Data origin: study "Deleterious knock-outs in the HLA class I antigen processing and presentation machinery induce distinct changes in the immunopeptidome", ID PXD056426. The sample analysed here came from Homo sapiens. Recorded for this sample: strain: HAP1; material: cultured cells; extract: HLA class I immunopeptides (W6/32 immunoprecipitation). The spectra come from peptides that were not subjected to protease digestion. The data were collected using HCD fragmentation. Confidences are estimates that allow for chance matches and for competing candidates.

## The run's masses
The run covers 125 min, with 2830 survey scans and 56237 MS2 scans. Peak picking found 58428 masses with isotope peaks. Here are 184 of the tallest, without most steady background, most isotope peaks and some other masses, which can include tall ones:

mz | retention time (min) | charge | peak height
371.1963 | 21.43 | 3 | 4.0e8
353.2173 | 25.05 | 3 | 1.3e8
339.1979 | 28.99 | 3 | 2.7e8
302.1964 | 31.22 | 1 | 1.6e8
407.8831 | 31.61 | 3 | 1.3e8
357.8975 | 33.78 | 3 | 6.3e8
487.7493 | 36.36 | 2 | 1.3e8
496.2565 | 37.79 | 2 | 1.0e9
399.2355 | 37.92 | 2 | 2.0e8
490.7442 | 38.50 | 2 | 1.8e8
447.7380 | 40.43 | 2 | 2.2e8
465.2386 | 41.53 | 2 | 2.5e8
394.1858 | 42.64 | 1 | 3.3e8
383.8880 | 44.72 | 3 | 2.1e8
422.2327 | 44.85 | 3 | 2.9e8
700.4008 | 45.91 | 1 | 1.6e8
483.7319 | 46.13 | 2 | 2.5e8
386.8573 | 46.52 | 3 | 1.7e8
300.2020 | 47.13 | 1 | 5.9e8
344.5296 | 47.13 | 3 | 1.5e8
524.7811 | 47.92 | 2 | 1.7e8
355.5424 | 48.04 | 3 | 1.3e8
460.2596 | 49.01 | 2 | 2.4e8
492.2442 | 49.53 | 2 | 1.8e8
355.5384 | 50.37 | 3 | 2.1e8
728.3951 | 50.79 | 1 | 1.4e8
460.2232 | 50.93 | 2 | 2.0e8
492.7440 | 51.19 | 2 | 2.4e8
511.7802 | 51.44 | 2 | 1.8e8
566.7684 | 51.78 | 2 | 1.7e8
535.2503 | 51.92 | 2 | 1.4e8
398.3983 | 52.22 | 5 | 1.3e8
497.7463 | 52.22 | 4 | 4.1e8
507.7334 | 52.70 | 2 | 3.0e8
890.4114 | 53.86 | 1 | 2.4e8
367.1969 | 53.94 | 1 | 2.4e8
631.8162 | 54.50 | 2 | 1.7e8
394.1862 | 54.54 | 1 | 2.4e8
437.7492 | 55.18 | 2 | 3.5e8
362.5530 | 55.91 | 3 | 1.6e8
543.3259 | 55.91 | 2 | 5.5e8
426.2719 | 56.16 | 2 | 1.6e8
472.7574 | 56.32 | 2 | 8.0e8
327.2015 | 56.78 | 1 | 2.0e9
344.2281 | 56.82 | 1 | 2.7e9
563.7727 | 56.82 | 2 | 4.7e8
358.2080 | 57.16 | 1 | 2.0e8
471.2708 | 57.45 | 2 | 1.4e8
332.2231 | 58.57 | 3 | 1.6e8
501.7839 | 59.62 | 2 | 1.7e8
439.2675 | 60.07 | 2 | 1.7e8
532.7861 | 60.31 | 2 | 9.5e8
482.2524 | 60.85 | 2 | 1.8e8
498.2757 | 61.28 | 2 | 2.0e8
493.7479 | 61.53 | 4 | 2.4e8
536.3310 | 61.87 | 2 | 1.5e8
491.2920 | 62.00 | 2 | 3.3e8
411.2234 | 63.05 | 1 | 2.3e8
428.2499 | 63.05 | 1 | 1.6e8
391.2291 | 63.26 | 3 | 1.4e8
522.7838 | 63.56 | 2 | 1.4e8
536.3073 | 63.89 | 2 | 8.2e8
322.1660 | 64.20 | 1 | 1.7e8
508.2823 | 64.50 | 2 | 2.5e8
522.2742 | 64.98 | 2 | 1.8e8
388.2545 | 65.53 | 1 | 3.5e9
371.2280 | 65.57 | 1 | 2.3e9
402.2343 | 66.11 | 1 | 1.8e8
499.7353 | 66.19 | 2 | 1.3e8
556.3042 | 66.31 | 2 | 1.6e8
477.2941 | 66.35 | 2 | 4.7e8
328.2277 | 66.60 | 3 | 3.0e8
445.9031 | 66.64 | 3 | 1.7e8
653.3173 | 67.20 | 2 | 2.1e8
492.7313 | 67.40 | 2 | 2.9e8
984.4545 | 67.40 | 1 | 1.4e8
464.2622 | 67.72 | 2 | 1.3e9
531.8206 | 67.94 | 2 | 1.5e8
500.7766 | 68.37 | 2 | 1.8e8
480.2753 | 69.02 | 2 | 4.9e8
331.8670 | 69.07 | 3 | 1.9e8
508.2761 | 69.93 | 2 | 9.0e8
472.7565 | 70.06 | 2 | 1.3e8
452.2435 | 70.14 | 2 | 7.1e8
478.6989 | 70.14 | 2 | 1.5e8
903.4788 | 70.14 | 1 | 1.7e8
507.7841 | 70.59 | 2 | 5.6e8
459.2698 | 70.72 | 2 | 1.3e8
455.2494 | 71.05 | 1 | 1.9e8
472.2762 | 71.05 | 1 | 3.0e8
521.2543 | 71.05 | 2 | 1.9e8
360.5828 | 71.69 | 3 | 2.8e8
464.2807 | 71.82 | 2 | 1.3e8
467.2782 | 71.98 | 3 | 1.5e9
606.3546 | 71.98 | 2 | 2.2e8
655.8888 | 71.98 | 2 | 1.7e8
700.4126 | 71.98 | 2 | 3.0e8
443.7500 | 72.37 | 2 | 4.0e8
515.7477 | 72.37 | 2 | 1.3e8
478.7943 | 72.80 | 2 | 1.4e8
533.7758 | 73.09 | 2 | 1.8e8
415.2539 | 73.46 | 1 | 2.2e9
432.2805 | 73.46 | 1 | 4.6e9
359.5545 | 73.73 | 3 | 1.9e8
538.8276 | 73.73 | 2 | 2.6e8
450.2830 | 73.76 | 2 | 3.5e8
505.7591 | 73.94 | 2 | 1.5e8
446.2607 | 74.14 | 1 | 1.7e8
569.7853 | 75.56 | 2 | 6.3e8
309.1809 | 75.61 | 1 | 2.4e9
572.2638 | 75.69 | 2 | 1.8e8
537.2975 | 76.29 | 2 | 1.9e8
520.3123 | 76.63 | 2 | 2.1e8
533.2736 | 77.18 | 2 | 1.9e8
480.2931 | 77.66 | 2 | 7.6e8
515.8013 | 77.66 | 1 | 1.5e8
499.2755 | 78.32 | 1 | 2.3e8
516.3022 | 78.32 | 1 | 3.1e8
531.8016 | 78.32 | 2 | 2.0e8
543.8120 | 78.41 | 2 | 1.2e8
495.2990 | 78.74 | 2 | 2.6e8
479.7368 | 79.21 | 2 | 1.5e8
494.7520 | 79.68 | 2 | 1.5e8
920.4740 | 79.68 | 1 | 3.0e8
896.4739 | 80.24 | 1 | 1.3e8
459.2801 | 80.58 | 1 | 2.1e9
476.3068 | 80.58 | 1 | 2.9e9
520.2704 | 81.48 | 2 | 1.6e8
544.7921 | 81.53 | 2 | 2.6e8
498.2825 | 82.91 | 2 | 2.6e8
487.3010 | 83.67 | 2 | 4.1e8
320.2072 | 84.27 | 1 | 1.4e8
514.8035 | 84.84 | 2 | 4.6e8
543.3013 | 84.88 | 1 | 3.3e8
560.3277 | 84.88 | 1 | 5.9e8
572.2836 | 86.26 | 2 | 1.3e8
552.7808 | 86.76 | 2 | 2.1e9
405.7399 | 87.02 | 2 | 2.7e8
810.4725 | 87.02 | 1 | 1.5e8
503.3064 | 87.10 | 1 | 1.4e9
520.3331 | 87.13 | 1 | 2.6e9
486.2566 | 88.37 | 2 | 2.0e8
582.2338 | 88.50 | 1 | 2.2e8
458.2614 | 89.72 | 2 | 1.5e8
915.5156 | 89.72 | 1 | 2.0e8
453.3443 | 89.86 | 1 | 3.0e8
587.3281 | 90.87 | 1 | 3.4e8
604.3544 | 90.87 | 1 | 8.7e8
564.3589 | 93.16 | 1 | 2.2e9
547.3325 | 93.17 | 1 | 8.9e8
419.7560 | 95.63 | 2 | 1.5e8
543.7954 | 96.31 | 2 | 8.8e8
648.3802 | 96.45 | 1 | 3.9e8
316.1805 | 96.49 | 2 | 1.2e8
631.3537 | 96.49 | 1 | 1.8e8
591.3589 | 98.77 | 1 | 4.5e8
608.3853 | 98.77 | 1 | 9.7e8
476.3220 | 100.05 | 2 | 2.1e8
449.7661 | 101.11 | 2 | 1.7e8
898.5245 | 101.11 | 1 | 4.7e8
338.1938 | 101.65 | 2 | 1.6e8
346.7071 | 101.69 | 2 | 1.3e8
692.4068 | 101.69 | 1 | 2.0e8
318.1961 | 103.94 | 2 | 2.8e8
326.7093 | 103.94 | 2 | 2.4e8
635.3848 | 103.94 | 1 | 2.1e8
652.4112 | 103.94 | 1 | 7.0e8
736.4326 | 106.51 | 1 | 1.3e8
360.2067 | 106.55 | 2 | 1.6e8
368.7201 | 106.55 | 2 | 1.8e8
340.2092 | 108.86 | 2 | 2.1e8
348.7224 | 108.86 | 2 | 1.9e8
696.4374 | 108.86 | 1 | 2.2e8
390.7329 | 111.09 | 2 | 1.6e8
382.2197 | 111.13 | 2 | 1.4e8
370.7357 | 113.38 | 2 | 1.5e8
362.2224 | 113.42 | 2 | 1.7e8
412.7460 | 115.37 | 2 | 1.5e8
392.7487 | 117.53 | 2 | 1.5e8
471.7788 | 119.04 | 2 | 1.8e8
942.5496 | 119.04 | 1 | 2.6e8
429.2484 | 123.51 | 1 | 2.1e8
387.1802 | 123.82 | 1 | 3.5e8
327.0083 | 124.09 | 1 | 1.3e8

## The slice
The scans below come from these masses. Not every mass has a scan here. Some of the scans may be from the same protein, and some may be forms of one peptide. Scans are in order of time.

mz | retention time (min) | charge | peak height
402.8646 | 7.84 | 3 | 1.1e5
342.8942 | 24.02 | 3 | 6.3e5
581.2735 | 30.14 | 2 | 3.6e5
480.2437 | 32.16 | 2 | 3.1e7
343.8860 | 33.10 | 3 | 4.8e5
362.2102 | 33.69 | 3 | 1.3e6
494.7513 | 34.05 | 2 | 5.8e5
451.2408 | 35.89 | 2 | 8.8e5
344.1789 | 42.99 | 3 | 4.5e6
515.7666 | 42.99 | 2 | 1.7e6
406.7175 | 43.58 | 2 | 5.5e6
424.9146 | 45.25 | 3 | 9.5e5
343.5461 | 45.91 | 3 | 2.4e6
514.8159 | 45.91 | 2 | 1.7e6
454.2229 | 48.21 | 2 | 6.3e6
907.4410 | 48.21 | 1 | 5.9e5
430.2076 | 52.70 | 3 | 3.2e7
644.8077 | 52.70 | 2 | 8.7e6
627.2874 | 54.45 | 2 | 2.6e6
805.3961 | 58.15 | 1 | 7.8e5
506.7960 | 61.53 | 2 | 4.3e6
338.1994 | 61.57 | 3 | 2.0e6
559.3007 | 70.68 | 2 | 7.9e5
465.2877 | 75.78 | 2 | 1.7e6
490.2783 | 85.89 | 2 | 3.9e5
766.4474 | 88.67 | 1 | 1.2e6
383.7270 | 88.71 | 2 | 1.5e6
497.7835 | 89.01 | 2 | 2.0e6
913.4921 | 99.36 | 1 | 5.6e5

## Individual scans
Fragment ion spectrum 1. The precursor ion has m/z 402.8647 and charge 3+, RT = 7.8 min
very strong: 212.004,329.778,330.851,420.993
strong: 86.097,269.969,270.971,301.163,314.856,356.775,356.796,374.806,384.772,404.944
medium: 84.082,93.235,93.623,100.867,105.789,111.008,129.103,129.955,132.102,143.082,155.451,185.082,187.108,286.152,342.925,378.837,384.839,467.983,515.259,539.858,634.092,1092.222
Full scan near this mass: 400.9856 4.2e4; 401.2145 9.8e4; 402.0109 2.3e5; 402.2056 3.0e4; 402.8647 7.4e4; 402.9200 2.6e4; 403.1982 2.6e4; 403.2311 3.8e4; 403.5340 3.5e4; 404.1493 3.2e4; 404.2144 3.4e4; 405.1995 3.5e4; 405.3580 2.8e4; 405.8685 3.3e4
Best match: unknown

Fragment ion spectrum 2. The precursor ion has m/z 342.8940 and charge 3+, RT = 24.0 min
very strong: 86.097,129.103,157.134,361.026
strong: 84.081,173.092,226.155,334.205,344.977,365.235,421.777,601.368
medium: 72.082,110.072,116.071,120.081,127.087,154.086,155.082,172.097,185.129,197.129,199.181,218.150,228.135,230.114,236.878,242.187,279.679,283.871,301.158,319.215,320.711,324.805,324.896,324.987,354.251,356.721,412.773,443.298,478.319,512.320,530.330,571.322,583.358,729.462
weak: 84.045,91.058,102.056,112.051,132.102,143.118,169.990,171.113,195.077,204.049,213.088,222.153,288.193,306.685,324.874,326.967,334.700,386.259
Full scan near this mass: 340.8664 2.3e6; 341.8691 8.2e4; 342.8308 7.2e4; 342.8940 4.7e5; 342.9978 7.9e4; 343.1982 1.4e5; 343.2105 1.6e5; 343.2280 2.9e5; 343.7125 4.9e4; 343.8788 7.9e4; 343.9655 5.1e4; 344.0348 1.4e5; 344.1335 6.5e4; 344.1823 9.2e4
Best match: ALLKASPKKA (almost certain)
Protein: Large ribosomal subunit protein eL14 (RPL14, P50914)
Matched peaks: 84.081 [Imm-K-NH3], 86.097 [Imm-L/I], 157.134 [a2], 185.129 [b2], 218.150 [y2], 222.153 [y4²⁺], 319.215 [y9³⁺], 354.251 [int PKK], 356.721 [y7-NH3²⁺], 365.235 [y7²⁺], 412.773 [y8-H2O²⁺], 421.777 [y8²⁺], 443.298 [y4], 478.319 [y9²⁺], 512.320 [y5-H2O], 530.330 [y5], 583.358 [y6-H2O], 601.368 [y6], 729.462 [y7]

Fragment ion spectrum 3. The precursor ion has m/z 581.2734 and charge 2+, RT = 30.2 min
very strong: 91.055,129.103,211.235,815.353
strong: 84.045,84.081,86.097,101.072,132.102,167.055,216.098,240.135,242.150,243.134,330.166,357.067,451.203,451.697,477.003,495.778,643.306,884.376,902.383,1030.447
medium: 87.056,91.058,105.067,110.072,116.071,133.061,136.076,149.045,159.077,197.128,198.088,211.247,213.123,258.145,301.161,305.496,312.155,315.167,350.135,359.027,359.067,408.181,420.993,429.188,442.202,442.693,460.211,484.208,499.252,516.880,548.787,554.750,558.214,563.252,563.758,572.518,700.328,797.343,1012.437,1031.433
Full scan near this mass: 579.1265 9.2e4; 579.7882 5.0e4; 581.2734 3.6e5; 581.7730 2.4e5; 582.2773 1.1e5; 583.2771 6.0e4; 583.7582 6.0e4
Best match: KEGPSGSGDSQL (almost certain)
Protein: General transcription factor 3C polypeptide 1 (GTF3C1, Q12789)
Matched peaks: 84.045 [Imm-E-H2O], 84.081 [Imm-K-NH3], 86.097 [Imm-L/I], 101.072 [Imm-Q], 132.102 [y1], 240.135 [b2-H2O], 242.150 [y2-H2O], 243.134 [y2-NH3], 258.145 [b2], 315.167 [b3], 330.166 [y3-NH3], 408.181 [b9²⁺], 442.693 [b10-H2O²⁺], 451.697 [b10²⁺], 499.252 [b5], 643.306 [b7], 700.328 [b8], 797.343 [b9-H2O], 815.353 [b9], 884.376 [b10-H2O], 902.383 [b10], 1012.437 [b11-H2O], 1030.447 [b11]

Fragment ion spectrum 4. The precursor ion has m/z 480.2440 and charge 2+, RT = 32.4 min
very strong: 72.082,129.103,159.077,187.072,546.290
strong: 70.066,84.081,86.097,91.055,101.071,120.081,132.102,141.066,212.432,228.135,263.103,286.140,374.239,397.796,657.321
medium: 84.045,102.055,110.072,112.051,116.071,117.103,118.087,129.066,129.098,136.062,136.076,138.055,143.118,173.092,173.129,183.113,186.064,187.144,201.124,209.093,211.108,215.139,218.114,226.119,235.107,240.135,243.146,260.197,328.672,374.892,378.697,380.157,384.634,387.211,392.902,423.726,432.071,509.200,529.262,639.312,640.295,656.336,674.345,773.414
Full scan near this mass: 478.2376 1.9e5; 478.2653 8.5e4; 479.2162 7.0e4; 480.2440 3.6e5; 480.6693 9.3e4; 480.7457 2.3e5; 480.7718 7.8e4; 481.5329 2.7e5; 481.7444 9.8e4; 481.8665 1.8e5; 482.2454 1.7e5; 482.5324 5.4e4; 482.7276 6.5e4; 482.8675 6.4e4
Best match: GEVQGDNKL (almost certain)
Protein: Coiled-coil domain-containing protein 149 (CCDC149, Q6ZUS6)
Matched peaks: 72.082 [Imm-V], 84.045 [Imm-E-H2O], 84.081 [Imm-K-NH3], 86.097 [Imm-L/I], 101.071 [Imm-Q], 102.055 [Imm-E], 132.102 [y1], 159.077 [a2], 187.072 [b2], 228.135 [int VQ], 243.146 [int NK], 260.197 [y2], 286.140 [b3], 328.672 [y6-H2O²⁺], 374.239 [y3], 378.697 [y7-NH3²⁺], 387.211 [y7²⁺], 529.262 [y5-NH3], 546.290 [y5], 656.336 [y6-H2O], 657.321 [y6-NH3], 674.345 [y6], 773.414 [y7]

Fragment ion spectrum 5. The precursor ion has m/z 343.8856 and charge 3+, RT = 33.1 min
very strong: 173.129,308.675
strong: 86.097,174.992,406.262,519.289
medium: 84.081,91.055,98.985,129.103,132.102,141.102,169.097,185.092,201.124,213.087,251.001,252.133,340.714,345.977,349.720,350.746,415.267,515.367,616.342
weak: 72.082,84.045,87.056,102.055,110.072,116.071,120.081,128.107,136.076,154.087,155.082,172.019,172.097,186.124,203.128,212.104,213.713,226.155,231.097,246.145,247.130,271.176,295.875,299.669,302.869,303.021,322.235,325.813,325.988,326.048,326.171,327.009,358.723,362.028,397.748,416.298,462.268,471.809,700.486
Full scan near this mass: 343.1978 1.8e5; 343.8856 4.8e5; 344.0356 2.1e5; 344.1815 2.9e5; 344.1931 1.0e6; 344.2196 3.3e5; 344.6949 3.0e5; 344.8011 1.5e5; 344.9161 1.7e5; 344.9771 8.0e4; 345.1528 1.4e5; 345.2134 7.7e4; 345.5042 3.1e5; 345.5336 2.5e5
Best match: SIEGKVRKL (almost certain)
Protein: Copper-transporting ATPase 2 (ATP7B, P35670)
Matched peaks: 72.082 [Imm-V], 84.045 [Imm-E-H2O], 84.081 [Imm-K-NH3], 86.097 [Imm-L/I], 102.055 [Imm-E], 132.102 [y1], 173.129 [a2], 201.124 [b2], 322.235 [y5²⁺], 350.746 [y6²⁺], 406.262 [y7-H2O²⁺], 415.267 [y7²⁺], 416.298 [y3], 471.809 [y8²⁺], 515.367 [y4], 700.486 [y6]

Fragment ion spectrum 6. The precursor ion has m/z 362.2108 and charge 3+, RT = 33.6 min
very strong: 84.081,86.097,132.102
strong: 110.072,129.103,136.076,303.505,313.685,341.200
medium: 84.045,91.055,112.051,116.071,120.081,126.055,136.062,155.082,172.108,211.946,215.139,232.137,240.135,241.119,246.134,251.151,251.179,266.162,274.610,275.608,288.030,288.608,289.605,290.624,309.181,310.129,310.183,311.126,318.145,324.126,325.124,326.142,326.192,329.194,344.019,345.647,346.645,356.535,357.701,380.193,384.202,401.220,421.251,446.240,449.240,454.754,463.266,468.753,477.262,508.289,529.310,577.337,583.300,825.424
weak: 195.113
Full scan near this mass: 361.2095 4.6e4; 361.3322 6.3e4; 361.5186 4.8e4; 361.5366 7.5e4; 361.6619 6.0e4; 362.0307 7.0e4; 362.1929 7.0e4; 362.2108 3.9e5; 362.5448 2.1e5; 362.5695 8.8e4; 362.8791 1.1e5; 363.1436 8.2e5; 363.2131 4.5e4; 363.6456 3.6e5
Best match: KEIHKPGYL (almost certain)
Protein: Radixin (RDX, P35241)
Matched peaks: 84.045 [Imm-E-H2O], 84.081 [Imm-K-NH3], 86.097 [Imm-L/I], 110.072 [Imm-H], 132.102 [y1], 136.076 [Imm-Y], 240.135 [b2-H2O], 241.119 [b2-NH3], 246.134 [b4-NH3²⁺], 310.183 [b5-NH3²⁺], 318.145 [int PGY], 356.535 [precursor-NH3³⁺], 357.701 [y6²⁺], 380.193 [int EIH], 446.240 [int KPGY], 449.240 [y4], 468.753 [b8-NH3²⁺], 477.262 [b8²⁺], 508.289 [b4], 577.337 [y5]

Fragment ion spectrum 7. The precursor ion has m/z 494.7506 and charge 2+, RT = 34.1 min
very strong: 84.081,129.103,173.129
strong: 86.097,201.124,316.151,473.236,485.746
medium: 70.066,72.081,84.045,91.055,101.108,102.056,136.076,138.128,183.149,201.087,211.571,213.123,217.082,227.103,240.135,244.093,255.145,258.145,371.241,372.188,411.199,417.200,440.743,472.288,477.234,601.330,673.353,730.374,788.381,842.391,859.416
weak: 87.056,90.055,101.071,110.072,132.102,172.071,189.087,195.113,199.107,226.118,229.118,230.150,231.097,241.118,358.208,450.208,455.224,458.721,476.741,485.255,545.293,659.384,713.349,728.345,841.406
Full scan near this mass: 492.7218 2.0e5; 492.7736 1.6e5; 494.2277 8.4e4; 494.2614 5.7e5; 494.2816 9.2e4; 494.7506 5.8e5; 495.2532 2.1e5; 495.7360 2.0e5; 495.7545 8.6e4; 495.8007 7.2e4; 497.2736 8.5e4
Best match: SLDQKTPEA (almost certain)
Protein: Kinesin-like protein KIF1B (KIF1B, O60333)
Matched peaks: 70.066 [Imm-P], 84.045 [Imm-E-H2O], 84.081 [Imm-K-NH3], 86.097 [Imm-L/I], 90.055 [y1], 101.071 [Imm-Q], 101.108 [Imm-K], 102.056 [Imm-E], 173.129 [a2], 201.087 [y2-H2O], 201.124 [b2], 316.151 [b3], 358.208 [int QKT], 372.188 [int DQK], 417.200 [y4], 473.236 [int DQKT], 485.746 [precursor-H2O²⁺], 545.293 [y5], 673.353 [b6], 788.381 [y7]

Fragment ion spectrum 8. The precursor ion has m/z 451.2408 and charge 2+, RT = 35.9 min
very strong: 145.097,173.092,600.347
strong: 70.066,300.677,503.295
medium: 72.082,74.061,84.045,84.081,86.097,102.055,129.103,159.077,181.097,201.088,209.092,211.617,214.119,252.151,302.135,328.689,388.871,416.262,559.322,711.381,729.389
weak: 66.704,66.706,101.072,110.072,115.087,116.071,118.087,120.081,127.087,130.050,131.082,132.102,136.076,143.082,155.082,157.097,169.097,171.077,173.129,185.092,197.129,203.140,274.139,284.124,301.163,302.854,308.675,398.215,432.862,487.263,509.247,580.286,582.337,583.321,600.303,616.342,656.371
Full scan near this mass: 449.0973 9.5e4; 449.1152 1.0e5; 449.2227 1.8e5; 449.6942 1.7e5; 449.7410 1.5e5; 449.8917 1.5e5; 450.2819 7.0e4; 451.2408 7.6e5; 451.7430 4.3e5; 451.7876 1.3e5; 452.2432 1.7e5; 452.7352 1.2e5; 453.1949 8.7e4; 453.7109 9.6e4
Best match: TAEPSGRAL (almost certain)
Protein: Protein FAM219B (FAM219B, Q5XKK7)
Matched peaks: 70.066 [Imm-P], 74.061 [a1], 84.045 [Imm-E-H2O], 86.097 [Imm-L/I], 102.055 [Imm-E], 132.102 [y1], 145.097 [a2], 155.082 [b2-H2O], 157.097 [int PS-CO], 173.092 [b2], 185.092 [int PS], 201.088 [int AE], 203.140 [y2], 252.151 [y5²⁺], 274.139 [a3], 284.124 [b3-H2O], 300.677 [y6²⁺], 301.163 [int SGR], 302.135 [b3], 398.215 [int PSGR], 416.262 [y4], 503.295 [y5], 582.337 [y6-H2O], 583.321 [y6-NH3], 600.347 [y6], 711.381 [y7-H2O], 729.389 [y7]

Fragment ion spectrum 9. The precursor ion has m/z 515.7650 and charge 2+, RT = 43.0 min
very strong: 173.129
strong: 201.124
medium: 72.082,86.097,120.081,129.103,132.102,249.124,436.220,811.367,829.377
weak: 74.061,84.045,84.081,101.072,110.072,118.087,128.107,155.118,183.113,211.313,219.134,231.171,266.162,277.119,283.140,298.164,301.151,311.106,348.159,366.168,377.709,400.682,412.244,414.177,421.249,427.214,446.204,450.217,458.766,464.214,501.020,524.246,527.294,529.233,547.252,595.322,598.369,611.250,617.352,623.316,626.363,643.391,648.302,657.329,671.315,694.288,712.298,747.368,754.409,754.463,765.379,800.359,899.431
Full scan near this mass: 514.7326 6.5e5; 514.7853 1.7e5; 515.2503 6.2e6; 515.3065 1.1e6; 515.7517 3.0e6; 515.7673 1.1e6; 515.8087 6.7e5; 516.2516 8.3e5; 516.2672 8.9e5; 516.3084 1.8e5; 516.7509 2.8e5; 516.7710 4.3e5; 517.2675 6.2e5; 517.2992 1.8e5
Best match: FEHKEEVL (highly likely)
Protein: Guanine nucleotide-binding protein-like 3-like protein (GNL3L, Q9NVN8)
Matched peaks: 72.082 [Imm-V], 84.045 [Imm-E-H2O], 84.081 [Imm-K-NH3], 86.097 [Imm-L/I], 110.072 [Imm-H], 120.081 [Imm-F], 132.102 [y1], 231.171 [y2], 249.124 [a2], 277.119 [b2], 377.709 [y6²⁺], 400.682 [b6²⁺], 414.177 [b3], 450.217 [b7²⁺], 524.246 [int EHKE], 617.352 [y5], 671.315 [b5], 754.409 [y6], 800.359 [b6], 899.431 [b7]
Probable co-eluting peptide: TVGDKYM[Oxidation]TV (2+, m/z 515.25): 118.087 [y1], 201.124 [b2], 219.134 [y2], 366.168 [y3], 529.233 [y4], 657.329 [y5], 811.367 [b7], 829.377 [y7]

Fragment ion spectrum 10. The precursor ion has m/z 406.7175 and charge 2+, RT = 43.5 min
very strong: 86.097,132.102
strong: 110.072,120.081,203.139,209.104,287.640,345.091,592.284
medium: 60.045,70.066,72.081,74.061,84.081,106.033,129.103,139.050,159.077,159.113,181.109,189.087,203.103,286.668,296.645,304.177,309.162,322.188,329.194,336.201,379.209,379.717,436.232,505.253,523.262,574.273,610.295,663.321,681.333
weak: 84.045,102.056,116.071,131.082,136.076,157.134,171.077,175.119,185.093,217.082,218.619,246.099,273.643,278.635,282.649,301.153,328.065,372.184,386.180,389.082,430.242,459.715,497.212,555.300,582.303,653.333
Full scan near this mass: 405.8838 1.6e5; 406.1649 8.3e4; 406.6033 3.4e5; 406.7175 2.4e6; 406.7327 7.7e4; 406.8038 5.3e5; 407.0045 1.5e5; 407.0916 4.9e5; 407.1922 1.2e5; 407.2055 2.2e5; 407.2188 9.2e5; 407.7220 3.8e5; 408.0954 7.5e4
Best match: HALGGSSAL (almost certain)
Protein: BRISC and BRCA1-A complex member 2 (BABAM2, Q9NXR7)
Matched peaks: 60.045 [Imm-S], 86.097 [Imm-L/I], 110.072 [Imm-H], 131.082 [int SA-CO], 132.102 [y1], 159.077 [int SA], 181.109 [a2], 203.139 [y2], 209.104 [b2], 218.619 [b5²⁺], 296.645 [b7-H2O²⁺], 304.177 [b3-H2O], 322.188 [b3], 379.209 [b4], 436.232 [b5], 505.253 [b6-H2O], 523.262 [b6], 582.303 [a7], 592.284 [b7-H2O], 610.295 [b7], 653.333 [a8], 663.321 [b8-H2O], 681.333 [b8]

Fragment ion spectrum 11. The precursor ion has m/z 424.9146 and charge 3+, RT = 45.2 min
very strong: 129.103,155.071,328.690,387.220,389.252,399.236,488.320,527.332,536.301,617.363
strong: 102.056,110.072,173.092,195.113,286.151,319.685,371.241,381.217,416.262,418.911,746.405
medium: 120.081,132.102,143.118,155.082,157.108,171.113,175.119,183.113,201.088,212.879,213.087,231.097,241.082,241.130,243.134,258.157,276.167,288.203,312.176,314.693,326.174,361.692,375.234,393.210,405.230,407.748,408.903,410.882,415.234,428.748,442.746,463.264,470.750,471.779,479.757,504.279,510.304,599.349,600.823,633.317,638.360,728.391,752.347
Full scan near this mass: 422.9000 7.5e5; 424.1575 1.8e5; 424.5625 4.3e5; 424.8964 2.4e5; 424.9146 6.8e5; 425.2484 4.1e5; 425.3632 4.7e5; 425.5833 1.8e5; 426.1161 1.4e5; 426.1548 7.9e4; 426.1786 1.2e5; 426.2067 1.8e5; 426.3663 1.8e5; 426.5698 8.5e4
Best match: RELKEEVTRL (almost certain)
Protein: Kinesin-like protein KIF1B (KIF1B, O60333)
Matched peaks: 102.056 [Imm-E], 132.102 [y1], 243.134 [int EL], 258.157 [a2], 286.151 [b2], 288.203 [y2], 319.685 [b5-H2O²⁺], 328.690 [b5²⁺], 371.241 [a3], 389.252 [y3], 393.210 [b6²⁺], 399.236 [b3], 418.911 [precursor-H2O³⁺], 428.748 [y7-H2O²⁺], 442.746 [b7²⁺], 488.320 [y4], 510.304 [b4-NH3], 527.332 [b4], 599.349 [y5-H2O], 617.363 [y5], 638.360 [b5-H2O], 728.391 [y6-H2O], 746.405 [y6]

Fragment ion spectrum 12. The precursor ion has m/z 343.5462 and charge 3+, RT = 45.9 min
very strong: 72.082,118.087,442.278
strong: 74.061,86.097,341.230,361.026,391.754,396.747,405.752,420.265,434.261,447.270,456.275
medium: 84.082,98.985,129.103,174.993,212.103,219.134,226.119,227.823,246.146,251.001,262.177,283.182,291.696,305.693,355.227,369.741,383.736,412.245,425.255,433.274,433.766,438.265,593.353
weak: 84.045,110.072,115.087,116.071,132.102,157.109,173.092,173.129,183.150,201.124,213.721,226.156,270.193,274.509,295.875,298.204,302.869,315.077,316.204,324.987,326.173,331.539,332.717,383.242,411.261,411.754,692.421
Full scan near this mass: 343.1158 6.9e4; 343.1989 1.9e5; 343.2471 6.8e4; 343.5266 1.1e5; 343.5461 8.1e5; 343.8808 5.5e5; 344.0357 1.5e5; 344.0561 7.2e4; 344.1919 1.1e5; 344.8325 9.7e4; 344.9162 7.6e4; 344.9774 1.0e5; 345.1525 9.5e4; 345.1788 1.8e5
Best match: RLPRSVTTV (almost certain)
Protein: Pre-mRNA-processing-splicing factor 8 (PRPF8, Q6P2Q9)
Matched peaks: 72.082 [Imm-V], 74.061 [Imm-T], 86.097 [Imm-L/I], 118.087 [y1], 201.124 [y2-H2O], 219.134 [y2], 262.177 [b4²⁺], 270.193 [b2], 305.693 [b5²⁺], 355.227 [b6²⁺], 396.747 [b7-H2O²⁺], 405.752 [b7²⁺], 447.270 [b8-H2O²⁺], 456.275 [b8²⁺], 593.353 [b5-NH3], 692.421 [b6-NH3]

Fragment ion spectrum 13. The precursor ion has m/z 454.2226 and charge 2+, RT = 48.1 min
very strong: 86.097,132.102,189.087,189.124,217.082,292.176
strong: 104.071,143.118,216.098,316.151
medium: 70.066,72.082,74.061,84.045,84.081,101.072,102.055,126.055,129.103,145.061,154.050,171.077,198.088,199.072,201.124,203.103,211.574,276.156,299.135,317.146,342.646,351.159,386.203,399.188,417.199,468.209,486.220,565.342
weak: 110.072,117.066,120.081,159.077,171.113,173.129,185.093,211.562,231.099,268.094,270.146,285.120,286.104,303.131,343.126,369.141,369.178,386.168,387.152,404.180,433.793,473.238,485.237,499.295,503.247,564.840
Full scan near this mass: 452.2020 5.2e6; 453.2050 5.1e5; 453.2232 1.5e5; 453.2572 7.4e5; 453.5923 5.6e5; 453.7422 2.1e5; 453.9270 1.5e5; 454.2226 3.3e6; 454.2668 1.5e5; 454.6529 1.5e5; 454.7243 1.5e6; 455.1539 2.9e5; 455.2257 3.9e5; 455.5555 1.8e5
Best match: SEVTSQSGL (almost certain)
Protein: Disks large-associated protein 4 (DLGAP4, Q9Y2H0)
Matched peaks: 72.082 [Imm-V], 74.061 [Imm-T], 84.045 [Imm-E-H2O], 86.097 [Imm-L/I], 101.072 [Imm-Q], 102.055 [Imm-E], 117.066 [int SG-CO], 132.102 [y1], 145.061 [int SG], 171.113 [y2-H2O], 173.129 [int VT-CO], 189.087 [a2], 189.124 [y2], 198.088 [int SQ-H2O], 199.072 [b2-H2O], 201.124 [int VT], 216.098 [int SQ], 217.082 [b2], 276.156 [y3], 285.120 [int SQS-H2O], 299.135 [int TSQ-H2O], 303.131 [int SQS], 316.151 [b3], 317.146 [int TSQ], 386.203 [y4-H2O], 399.188 [b4-H2O], 404.180 [int TSQS], 417.199 [b4], 473.238 [y5-H2O], 486.220 [b5-H2O]

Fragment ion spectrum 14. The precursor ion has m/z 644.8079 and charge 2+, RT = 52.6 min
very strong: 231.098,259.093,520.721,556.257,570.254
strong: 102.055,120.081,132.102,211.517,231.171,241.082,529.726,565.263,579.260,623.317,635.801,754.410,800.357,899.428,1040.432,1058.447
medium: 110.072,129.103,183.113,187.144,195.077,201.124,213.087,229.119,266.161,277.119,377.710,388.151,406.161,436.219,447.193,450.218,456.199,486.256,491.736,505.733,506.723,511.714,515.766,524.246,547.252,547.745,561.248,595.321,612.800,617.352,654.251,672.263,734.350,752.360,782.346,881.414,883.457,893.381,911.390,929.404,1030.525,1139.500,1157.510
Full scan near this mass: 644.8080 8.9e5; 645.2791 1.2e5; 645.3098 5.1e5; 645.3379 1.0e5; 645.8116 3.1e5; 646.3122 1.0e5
Relative to scan 9, the neutral mass is about 258.09 Da heavier. Shared peaks include scan 9's y1, y2, y5, y6 and y6²⁺. Shifted by that mass, divided by the ion's charge: that scan's b3 to 672.263 (b5 here), b5 to 929.404 (b7 here), b6 to 1058.447 (b8 here), b6²⁺ to 529.726 (b8²⁺ here), b7 to 1157.510 (b9 here).
Best match: EEFEHKEEVL (almost certain)
Protein: Guanine nucleotide-binding protein-like 3-like protein (GNL3L, Q9NVN8)
Matched peaks: 102.055 [a1], 110.072 [Imm-H], 120.081 [Imm-F], 132.102 [y1], 201.124 [int EV-CO], 229.119 [int EV], 231.098 [a2], 231.171 [y2], 241.082 [b2-H2O], 259.093 [b2], 266.161 [int HK], 277.119 [int EF], 377.710 [y6²⁺], 388.151 [b3-H2O], 406.161 [b3], 456.199 [b7-H2O²⁺], 486.256 [int KEEV], 515.766 [y8²⁺], 520.721 [b8-H2O²⁺], 524.246 [int EHKE], 529.726 [b8²⁺], 570.254 [b9-H2O²⁺], 579.260 [b9²⁺], 617.352 [y5], 635.801 [precursor-H2O²⁺], 654.251 [b5-H2O], 672.263 [b5], 754.410 [y6], 782.346 [b6-H2O], 800.357 [b6], 883.457 [y7], 911.390 [b7-H2O], 929.404 [b7], 1030.525 [y8], 1040.432 [b8-H2O], 1058.447 [b8], 1139.500 [b9-H2O], 1157.510 [b9]

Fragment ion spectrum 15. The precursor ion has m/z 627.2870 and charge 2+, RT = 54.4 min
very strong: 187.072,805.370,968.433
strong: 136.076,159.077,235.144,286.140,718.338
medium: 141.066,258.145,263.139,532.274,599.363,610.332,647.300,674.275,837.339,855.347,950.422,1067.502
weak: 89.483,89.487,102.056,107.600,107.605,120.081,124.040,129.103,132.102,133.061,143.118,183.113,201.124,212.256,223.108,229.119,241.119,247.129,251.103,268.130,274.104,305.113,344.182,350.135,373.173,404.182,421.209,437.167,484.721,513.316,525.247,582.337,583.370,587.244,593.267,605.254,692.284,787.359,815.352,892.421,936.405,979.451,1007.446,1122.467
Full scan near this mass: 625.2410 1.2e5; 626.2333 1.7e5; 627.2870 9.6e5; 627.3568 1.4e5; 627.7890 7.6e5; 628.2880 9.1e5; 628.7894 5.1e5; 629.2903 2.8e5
Best match: GEVYSADREDL (almost certain)
Protein: Pre-mRNA-processing-splicing factor 8 (PRPF8, Q6P2Q9)
Matched peaks: 102.056 [Imm-E], 132.102 [y1], 136.076 [Imm-Y], 159.077 [a2], 187.072 [b2], 223.108 [int YS-CO], 229.119 [y2-H2O], 235.144 [int VY-CO], 247.129 [y2], 251.103 [int YS], 258.145 [a3], 263.139 [int VY], 268.130 [b3-H2O], 274.104 [int SAD], 286.140 [b3], 421.209 [int VYSA], 437.167 [int YSAD], 484.721 [y8²⁺], 525.247 [y9-H2O²⁺], 532.274 [y4], 647.300 [y5], 718.338 [y6], 787.359 [y7-H2O], 805.370 [y7], 950.422 [y8-H2O], 968.433 [y8], 979.451 [a9], 1007.446 [b9], 1067.502 [y9], 1122.467 [b10]

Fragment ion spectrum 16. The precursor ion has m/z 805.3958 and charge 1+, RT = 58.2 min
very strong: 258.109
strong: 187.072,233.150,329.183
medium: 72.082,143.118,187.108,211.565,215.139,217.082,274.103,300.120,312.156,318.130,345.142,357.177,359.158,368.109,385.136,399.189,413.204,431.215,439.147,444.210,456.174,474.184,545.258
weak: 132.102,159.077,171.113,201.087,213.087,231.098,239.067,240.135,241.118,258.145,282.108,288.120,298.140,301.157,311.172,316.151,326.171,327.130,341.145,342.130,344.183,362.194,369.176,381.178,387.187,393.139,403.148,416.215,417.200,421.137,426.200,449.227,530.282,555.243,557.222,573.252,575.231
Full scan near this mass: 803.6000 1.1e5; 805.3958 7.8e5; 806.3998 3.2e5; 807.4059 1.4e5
Best match: GEAVSETL (almost certain)
Protein: SURP and G-patch domain-containing protein 2 (SUGP2, Q8IX01)
Matched peaks: 72.082 [Imm-V], 132.102 [y1], 143.118 [int AV-CO], 159.077 [a2], 171.113 [int AV], 187.072 [b2], 187.108 [int VS], 201.087 [int EA], 213.087 [int ET-H2O], 215.139 [y2-H2O], 217.082 [int SE], 231.098 [int ET], 233.150 [y2], 240.135 [int AVS-H2O], 258.109 [b3], 258.145 [int AVS], 298.140 [int VSE-H2O], 300.120 [int SET-H2O], 316.151 [int VSE], 318.130 [int SET], 329.183 [a4], 344.183 [y3-H2O], 357.177 [b4], 362.194 [y3], 387.187 [int EAVS], 416.215 [a5], 417.200 [int VSET], 426.200 [b5-H2O], 431.215 [y4-H2O], 444.210 [b5], 449.227 [y4], 530.282 [y5-H2O], 545.258 [a6], 555.243 [b6-H2O], 573.252 [b6]

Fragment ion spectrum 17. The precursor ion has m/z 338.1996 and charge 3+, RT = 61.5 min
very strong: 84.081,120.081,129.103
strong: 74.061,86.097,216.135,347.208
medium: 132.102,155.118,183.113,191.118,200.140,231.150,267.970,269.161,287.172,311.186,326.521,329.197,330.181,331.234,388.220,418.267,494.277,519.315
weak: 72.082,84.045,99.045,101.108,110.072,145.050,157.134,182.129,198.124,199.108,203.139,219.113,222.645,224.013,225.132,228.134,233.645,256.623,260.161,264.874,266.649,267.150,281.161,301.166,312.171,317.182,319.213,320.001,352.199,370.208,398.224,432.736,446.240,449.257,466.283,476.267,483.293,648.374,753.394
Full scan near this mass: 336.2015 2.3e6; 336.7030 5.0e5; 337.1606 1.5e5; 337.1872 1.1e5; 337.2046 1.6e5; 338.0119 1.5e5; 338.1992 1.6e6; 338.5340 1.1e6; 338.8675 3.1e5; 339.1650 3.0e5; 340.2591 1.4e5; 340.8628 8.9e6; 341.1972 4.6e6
Best match: KAFFTSKAL (almost certain)
Protein: Pre-mRNA-processing-splicing factor 8 (PRPF8, Q6P2Q9)
Matched peaks: 74.061 [Imm-T], 84.081 [Imm-K-NH3], 86.097 [Imm-L/I], 101.108 [a1], 120.081 [Imm-F], 132.102 [y1], 182.129 [b2-H2O], 183.113 [b2-NH3], 191.118 [int AF-CO], 198.124 [int SK-H2O], 200.140 [b2], 203.139 [y2], 216.135 [int SK], 219.113 [int AF], 260.161 [y5²⁺], 269.161 [int SKA-H2O], 287.172 [int SKA], 317.182 [int TSK], 319.213 [a3], 329.197 [b3-H2O], 330.181 [b3-NH3], 331.234 [y3], 347.208 [b3], 388.220 [int TSKA], 398.224 [y7-H2O²⁺], 418.267 [y4], 432.736 [b8-NH3²⁺], 466.283 [a4], 476.267 [b4-H2O], 494.277 [b4], 519.315 [y5], 648.374 [y6-H2O]

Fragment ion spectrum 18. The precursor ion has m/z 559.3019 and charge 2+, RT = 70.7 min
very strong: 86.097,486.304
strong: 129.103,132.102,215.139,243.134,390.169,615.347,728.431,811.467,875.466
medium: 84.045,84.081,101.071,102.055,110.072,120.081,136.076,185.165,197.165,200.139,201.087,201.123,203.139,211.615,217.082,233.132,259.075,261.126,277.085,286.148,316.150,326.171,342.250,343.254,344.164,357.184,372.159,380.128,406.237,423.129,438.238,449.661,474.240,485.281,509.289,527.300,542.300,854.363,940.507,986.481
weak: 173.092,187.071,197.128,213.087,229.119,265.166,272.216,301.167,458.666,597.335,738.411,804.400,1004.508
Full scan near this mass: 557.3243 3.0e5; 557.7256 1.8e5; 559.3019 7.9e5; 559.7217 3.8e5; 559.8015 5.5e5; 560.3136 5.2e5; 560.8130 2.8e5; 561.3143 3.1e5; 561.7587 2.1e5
Best match: LEM[Oxidation]IEPRTL (almost certain)
Protein: Small ribosomal subunit protein uS9 (RPS16, P62249)
Matched peaks: 84.045 [Imm-E-H2O], 86.097 [Imm-L/I], 102.055 [Imm-E], 132.102 [y1], 215.139 [a2], 233.132 [int M[Oxidation]I-CO], 243.134 [b2], 259.075 [int EM[Oxidation]-H2O], 261.126 [int M[Oxidation]I], 277.085 [int EM[Oxidation]], 326.171 [b3-CH4SO], 372.159 [b3-H2O], 390.169 [b3], 406.237 [y7-CH4SO²⁺], 438.238 [y7²⁺], 486.304 [y4], 527.300 [precursor-CH4SO²⁺], 597.335 [y5-H2O], 615.347 [y5], 728.431 [y6], 811.467 [y7-CH4SO], 875.466 [y7], 940.507 [y8-CH4SO], 1004.508 [y8]

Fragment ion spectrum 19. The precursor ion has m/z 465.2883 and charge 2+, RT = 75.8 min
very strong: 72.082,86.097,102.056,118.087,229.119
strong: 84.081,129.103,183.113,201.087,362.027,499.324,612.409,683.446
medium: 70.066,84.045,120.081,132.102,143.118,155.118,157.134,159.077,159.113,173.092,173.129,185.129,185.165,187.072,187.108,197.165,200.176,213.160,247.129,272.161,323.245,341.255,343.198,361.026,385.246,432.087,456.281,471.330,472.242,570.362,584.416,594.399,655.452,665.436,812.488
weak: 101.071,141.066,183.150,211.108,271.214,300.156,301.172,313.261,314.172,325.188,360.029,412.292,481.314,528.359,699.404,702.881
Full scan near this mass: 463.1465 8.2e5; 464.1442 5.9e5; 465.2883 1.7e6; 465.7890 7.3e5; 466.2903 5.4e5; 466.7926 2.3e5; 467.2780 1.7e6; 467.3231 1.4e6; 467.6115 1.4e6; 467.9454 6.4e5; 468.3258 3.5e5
Best match: KVISALAEV (almost certain)
Protein: Kinesin-like protein KIF1B (KIF1B, O60333)
Matched peaks: 72.082 [Imm-V], 84.045 [Imm-E-H2O], 84.081 [Imm-K-NH3], 86.097 [Imm-L/I], 102.056 [Imm-E], 118.087 [y1], 141.066 [int SA-H2O], 157.134 [int AL-CO], 159.077 [int SA], 173.092 [int AE-CO], 185.129 [int AL], 185.165 [int VI-CO], 200.176 [a2], 201.087 [int AE], 213.160 [int VI], 229.119 [y2-H2O], 247.129 [y2], 272.161 [int ISA], 300.156 [y3-H2O], 313.261 [a3], 314.172 [int LAE], 323.245 [b3-H2O], 341.255 [b3], 343.198 [int SALA], 385.246 [int ISAL], 456.281 [precursor-H2O²⁺], 471.330 [a5], 481.314 [b5-H2O], 499.324 [b5], 584.416 [a6], 594.399 [b6-H2O], 612.409 [b6], 655.452 [a7], 665.436 [b7-H2O], 683.446 [b7], 812.488 [b8]

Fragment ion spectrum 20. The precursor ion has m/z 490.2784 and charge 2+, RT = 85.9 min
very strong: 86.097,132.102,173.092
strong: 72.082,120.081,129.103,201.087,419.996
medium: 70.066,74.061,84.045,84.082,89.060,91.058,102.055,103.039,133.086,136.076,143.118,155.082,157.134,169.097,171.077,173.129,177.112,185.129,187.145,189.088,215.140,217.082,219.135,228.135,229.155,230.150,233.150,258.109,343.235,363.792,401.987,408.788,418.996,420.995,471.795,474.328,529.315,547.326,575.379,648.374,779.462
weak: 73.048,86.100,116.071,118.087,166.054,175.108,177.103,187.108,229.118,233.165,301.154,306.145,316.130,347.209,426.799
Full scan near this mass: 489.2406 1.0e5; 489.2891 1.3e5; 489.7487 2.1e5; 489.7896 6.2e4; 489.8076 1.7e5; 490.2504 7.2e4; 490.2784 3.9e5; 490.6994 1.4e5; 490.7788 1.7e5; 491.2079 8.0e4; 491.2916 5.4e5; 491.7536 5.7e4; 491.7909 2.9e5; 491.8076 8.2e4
Best match: AEGFTKLTL (highly likely)
Protein: BRISC and BRCA1-A complex member 2 (BABAM2, Q9NXR7)
Matched peaks: 74.061 [Imm-T], 84.045 [Imm-E-H2O], 84.082 [Imm-K-NH3], 86.097 [Imm-L/I], 102.055 [Imm-E], 120.081 [Imm-F], 132.102 [y1], 173.092 [a2], 201.087 [b2], 215.140 [y2-H2O], 229.155 [y4-NH3²⁺], 230.150 [int TK], 233.150 [y2], 258.109 [b3], 306.145 [int GFT], 343.235 [int TKL], 474.328 [y4], 575.379 [y5], 779.462 [y7]

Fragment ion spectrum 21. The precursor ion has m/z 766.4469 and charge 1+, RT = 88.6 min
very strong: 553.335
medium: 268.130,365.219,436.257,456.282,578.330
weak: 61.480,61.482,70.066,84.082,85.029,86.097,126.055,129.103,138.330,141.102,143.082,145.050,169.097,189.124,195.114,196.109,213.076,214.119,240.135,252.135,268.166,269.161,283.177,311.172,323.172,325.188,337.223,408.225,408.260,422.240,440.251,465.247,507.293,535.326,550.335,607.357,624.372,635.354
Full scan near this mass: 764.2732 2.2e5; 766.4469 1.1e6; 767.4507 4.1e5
Best match: VGGPPGLAV (highly likely)
Protein: Protein C19orf12 (C19orf12, Q9NSK7)
Matched peaks: 70.066 [Imm-P], 86.097 [Imm-L/I], 129.103 [a2], 189.124 [y2], 195.114 [int PP], 214.119 [b3], 252.135 [int GPP], 268.166 [int PGL], 283.177 [a4], 311.172 [b4], 365.219 [int PPGL], 408.225 [b5], 436.257 [int PPGLA], 456.282 [y5], 465.247 [b6], 550.335 [a7], 553.335 [y6], 578.330 [b7]

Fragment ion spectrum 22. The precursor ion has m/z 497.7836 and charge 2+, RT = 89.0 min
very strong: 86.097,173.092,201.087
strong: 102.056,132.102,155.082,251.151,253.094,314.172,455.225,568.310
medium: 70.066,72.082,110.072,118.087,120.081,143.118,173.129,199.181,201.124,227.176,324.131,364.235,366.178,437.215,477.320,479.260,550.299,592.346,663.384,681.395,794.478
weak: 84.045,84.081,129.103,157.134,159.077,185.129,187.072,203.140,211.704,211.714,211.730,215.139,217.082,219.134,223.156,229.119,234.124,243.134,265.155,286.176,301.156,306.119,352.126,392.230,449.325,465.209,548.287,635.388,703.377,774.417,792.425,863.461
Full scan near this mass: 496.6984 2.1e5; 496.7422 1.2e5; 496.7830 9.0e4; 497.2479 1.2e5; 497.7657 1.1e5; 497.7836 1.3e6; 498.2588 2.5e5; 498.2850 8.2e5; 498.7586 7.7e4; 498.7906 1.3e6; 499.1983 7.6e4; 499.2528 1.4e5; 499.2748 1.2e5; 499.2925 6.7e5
Best match: AELILHDAL (highly likely)
Protein: Tetratricopeptide repeat protein 19, mitochondrial (TTC19, Q6DKK2)
Matched peaks: 84.045 [Imm-E-H2O], 86.097 [Imm-L/I], 102.056 [Imm-E], 110.072 [Imm-H], 132.102 [y1], 159.077 [int DA-CO], 173.092 [a2], 185.129 [y2-H2O], 187.072 [int DA], 199.181 [int LI-CO], 201.087 [b2], 203.140 [y2], 215.139 [int EL-CO], 223.156 [int LH-CO], 227.176 [int LI], 243.134 [int EL], 251.151 [int LH], 253.094 [int HD], 286.176 [a3], 314.172 [b3], 324.131 [int HDA], 364.235 [int ILH], 366.178 [int LHD], 437.215 [y4-H2O], 455.225 [y4], 477.320 [int LILH], 479.260 [int ILHD], 550.299 [y5-H2O], 568.310 [y5], 663.384 [y6-H2O], 681.395 [y6], 774.417 [b7-H2O], 792.425 [b7], 794.478 [y7], 863.461 [b8]

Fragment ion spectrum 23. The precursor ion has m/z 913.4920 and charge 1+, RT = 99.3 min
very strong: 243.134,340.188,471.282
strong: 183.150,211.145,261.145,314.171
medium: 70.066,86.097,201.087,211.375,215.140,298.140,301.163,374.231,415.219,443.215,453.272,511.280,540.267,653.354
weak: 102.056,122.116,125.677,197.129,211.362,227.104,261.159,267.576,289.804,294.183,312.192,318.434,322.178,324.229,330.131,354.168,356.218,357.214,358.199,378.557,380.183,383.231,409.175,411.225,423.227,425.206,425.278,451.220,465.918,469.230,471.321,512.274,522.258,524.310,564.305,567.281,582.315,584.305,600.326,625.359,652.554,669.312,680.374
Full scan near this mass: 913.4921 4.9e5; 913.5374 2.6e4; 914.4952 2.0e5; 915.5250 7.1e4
Best match: IEAEPLEI (about even); or LEAEPIEL (less likely)
Leucine and isoleucine cannot be told apart here.
Protein: Intermembrane lipid transfer protein VPS13A (VPS13A, Q96RL7) (or a close relative)
Matched peaks (top candidate): 70.066 [Imm-P], 86.097 [Imm-L/I], 102.056 [Imm-E], 183.150 [int PL-CO], 201.087 [int EA], 211.145 [int PL], 215.140 [a2], 227.104 [int EP], 243.134 [b2], 261.145 [y2], 298.140 [int AEP], 314.171 [b3], 322.178 [int EPL-H2O], 330.131 [int EAE], 340.188 [int EPL], 356.218 [y3-H2O], 374.231 [y3], 411.225 [int AEPL], 415.219 [a4], 425.206 [b4-H2O], 443.215 [b4], 453.272 [y4-H2O], 469.230 [int EPLE], 471.282 [y4], 512.274 [a5], 522.258 [b5-H2O], 540.267 [b5], 582.315 [y5-H2O], 600.326 [y5], 625.359 [a6], 653.354 [b6]

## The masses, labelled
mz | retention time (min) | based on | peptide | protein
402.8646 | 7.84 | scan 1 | unknown | -
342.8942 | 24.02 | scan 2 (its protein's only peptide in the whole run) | ALLKASPKKA | RPL14 (rests on one peptide)
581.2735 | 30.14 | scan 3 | KEGPSGSGDSQL | GTF3C1
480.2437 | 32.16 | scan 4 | GEVQGDNKL | CCDC149
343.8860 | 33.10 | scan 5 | SIEGKVRKL | ATP7B
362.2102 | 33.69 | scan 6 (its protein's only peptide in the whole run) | KEIHKPGYL | RDX (rests on one peptide)
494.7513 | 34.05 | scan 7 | SLDQKTPEA | KIF1B
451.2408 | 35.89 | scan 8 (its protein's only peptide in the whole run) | TAEPSGRAL | FAM219B (rests on one peptide)
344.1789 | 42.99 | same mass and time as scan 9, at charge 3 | FEHKEEVL | GNL3L
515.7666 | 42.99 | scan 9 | FEHKEEVL | GNL3L
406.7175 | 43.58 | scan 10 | HALGGSSAL | BABAM2
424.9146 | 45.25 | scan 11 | RELKEEVTRL | KIF1B
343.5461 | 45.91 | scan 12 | RLPRSVTTV | PRPF8
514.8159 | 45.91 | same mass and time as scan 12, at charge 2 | RLPRSVTTV | PRPF8
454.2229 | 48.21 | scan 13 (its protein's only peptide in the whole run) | SEVTSQSGL | DLGAP4 (rests on one peptide)
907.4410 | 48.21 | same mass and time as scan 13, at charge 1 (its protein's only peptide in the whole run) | SEVTSQSGL | DLGAP4 (rests on one peptide)
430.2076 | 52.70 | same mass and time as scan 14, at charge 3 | EEFEHKEEVL | GNL3L
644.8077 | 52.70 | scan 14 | EEFEHKEEVL | GNL3L
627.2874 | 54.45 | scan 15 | GEVYSADREDL | PRPF8
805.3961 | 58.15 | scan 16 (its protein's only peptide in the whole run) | GEAVSETL | SUGP2 (rests on one peptide)
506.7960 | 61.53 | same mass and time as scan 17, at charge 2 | KAFFTSKAL | PRPF8
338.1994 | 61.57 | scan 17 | KAFFTSKAL | PRPF8
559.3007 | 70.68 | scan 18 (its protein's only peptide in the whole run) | LEM[Oxidation]IEPRTL | RPS16 (rests on one peptide)
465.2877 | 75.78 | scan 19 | KVISALAEV | KIF1B
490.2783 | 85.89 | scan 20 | AEGFTKLTL | BABAM2
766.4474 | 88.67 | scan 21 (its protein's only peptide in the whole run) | VGGPPGLAV | C19orf12 (rests on one peptide)
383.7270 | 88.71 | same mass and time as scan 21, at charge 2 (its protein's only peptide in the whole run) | VGGPPGLAV | C19orf12 (rests on one peptide)
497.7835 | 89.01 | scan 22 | AELILHDAL | TTC19
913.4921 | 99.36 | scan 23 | IEAEPLEI (I or L uncertain) | VPS13A (or a close relative)

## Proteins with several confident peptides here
- Scans 7, 11 and 19: 3 peptides of Kinesin-like protein KIF1B (KIF1B, O60333). These scans cover residues 280-288, 370-379 and 1645-1653 of its 1816 residues.
- Scans 9 and 14: 2 peptides of Guanine nucleotide-binding protein-like 3-like protein (GNL3L, Q9NVN8). These scans cover residues 97-106 of its 582 residues.
- Scans 10 and 20: 2 peptides of BRISC and BRCA1-A complex member 2 (BABAM2, Q9NXR7). These scans cover residues 227-235 and 291-299 of its 383 residues.
- Scans 12, 15 and 17: 3 peptides of Pre-mRNA-processing-splicing factor 8 (PRPF8, Q6P2Q9). These scans cover residues 261-269, 1160-1168 and 2323-2333 of its 2335 residues.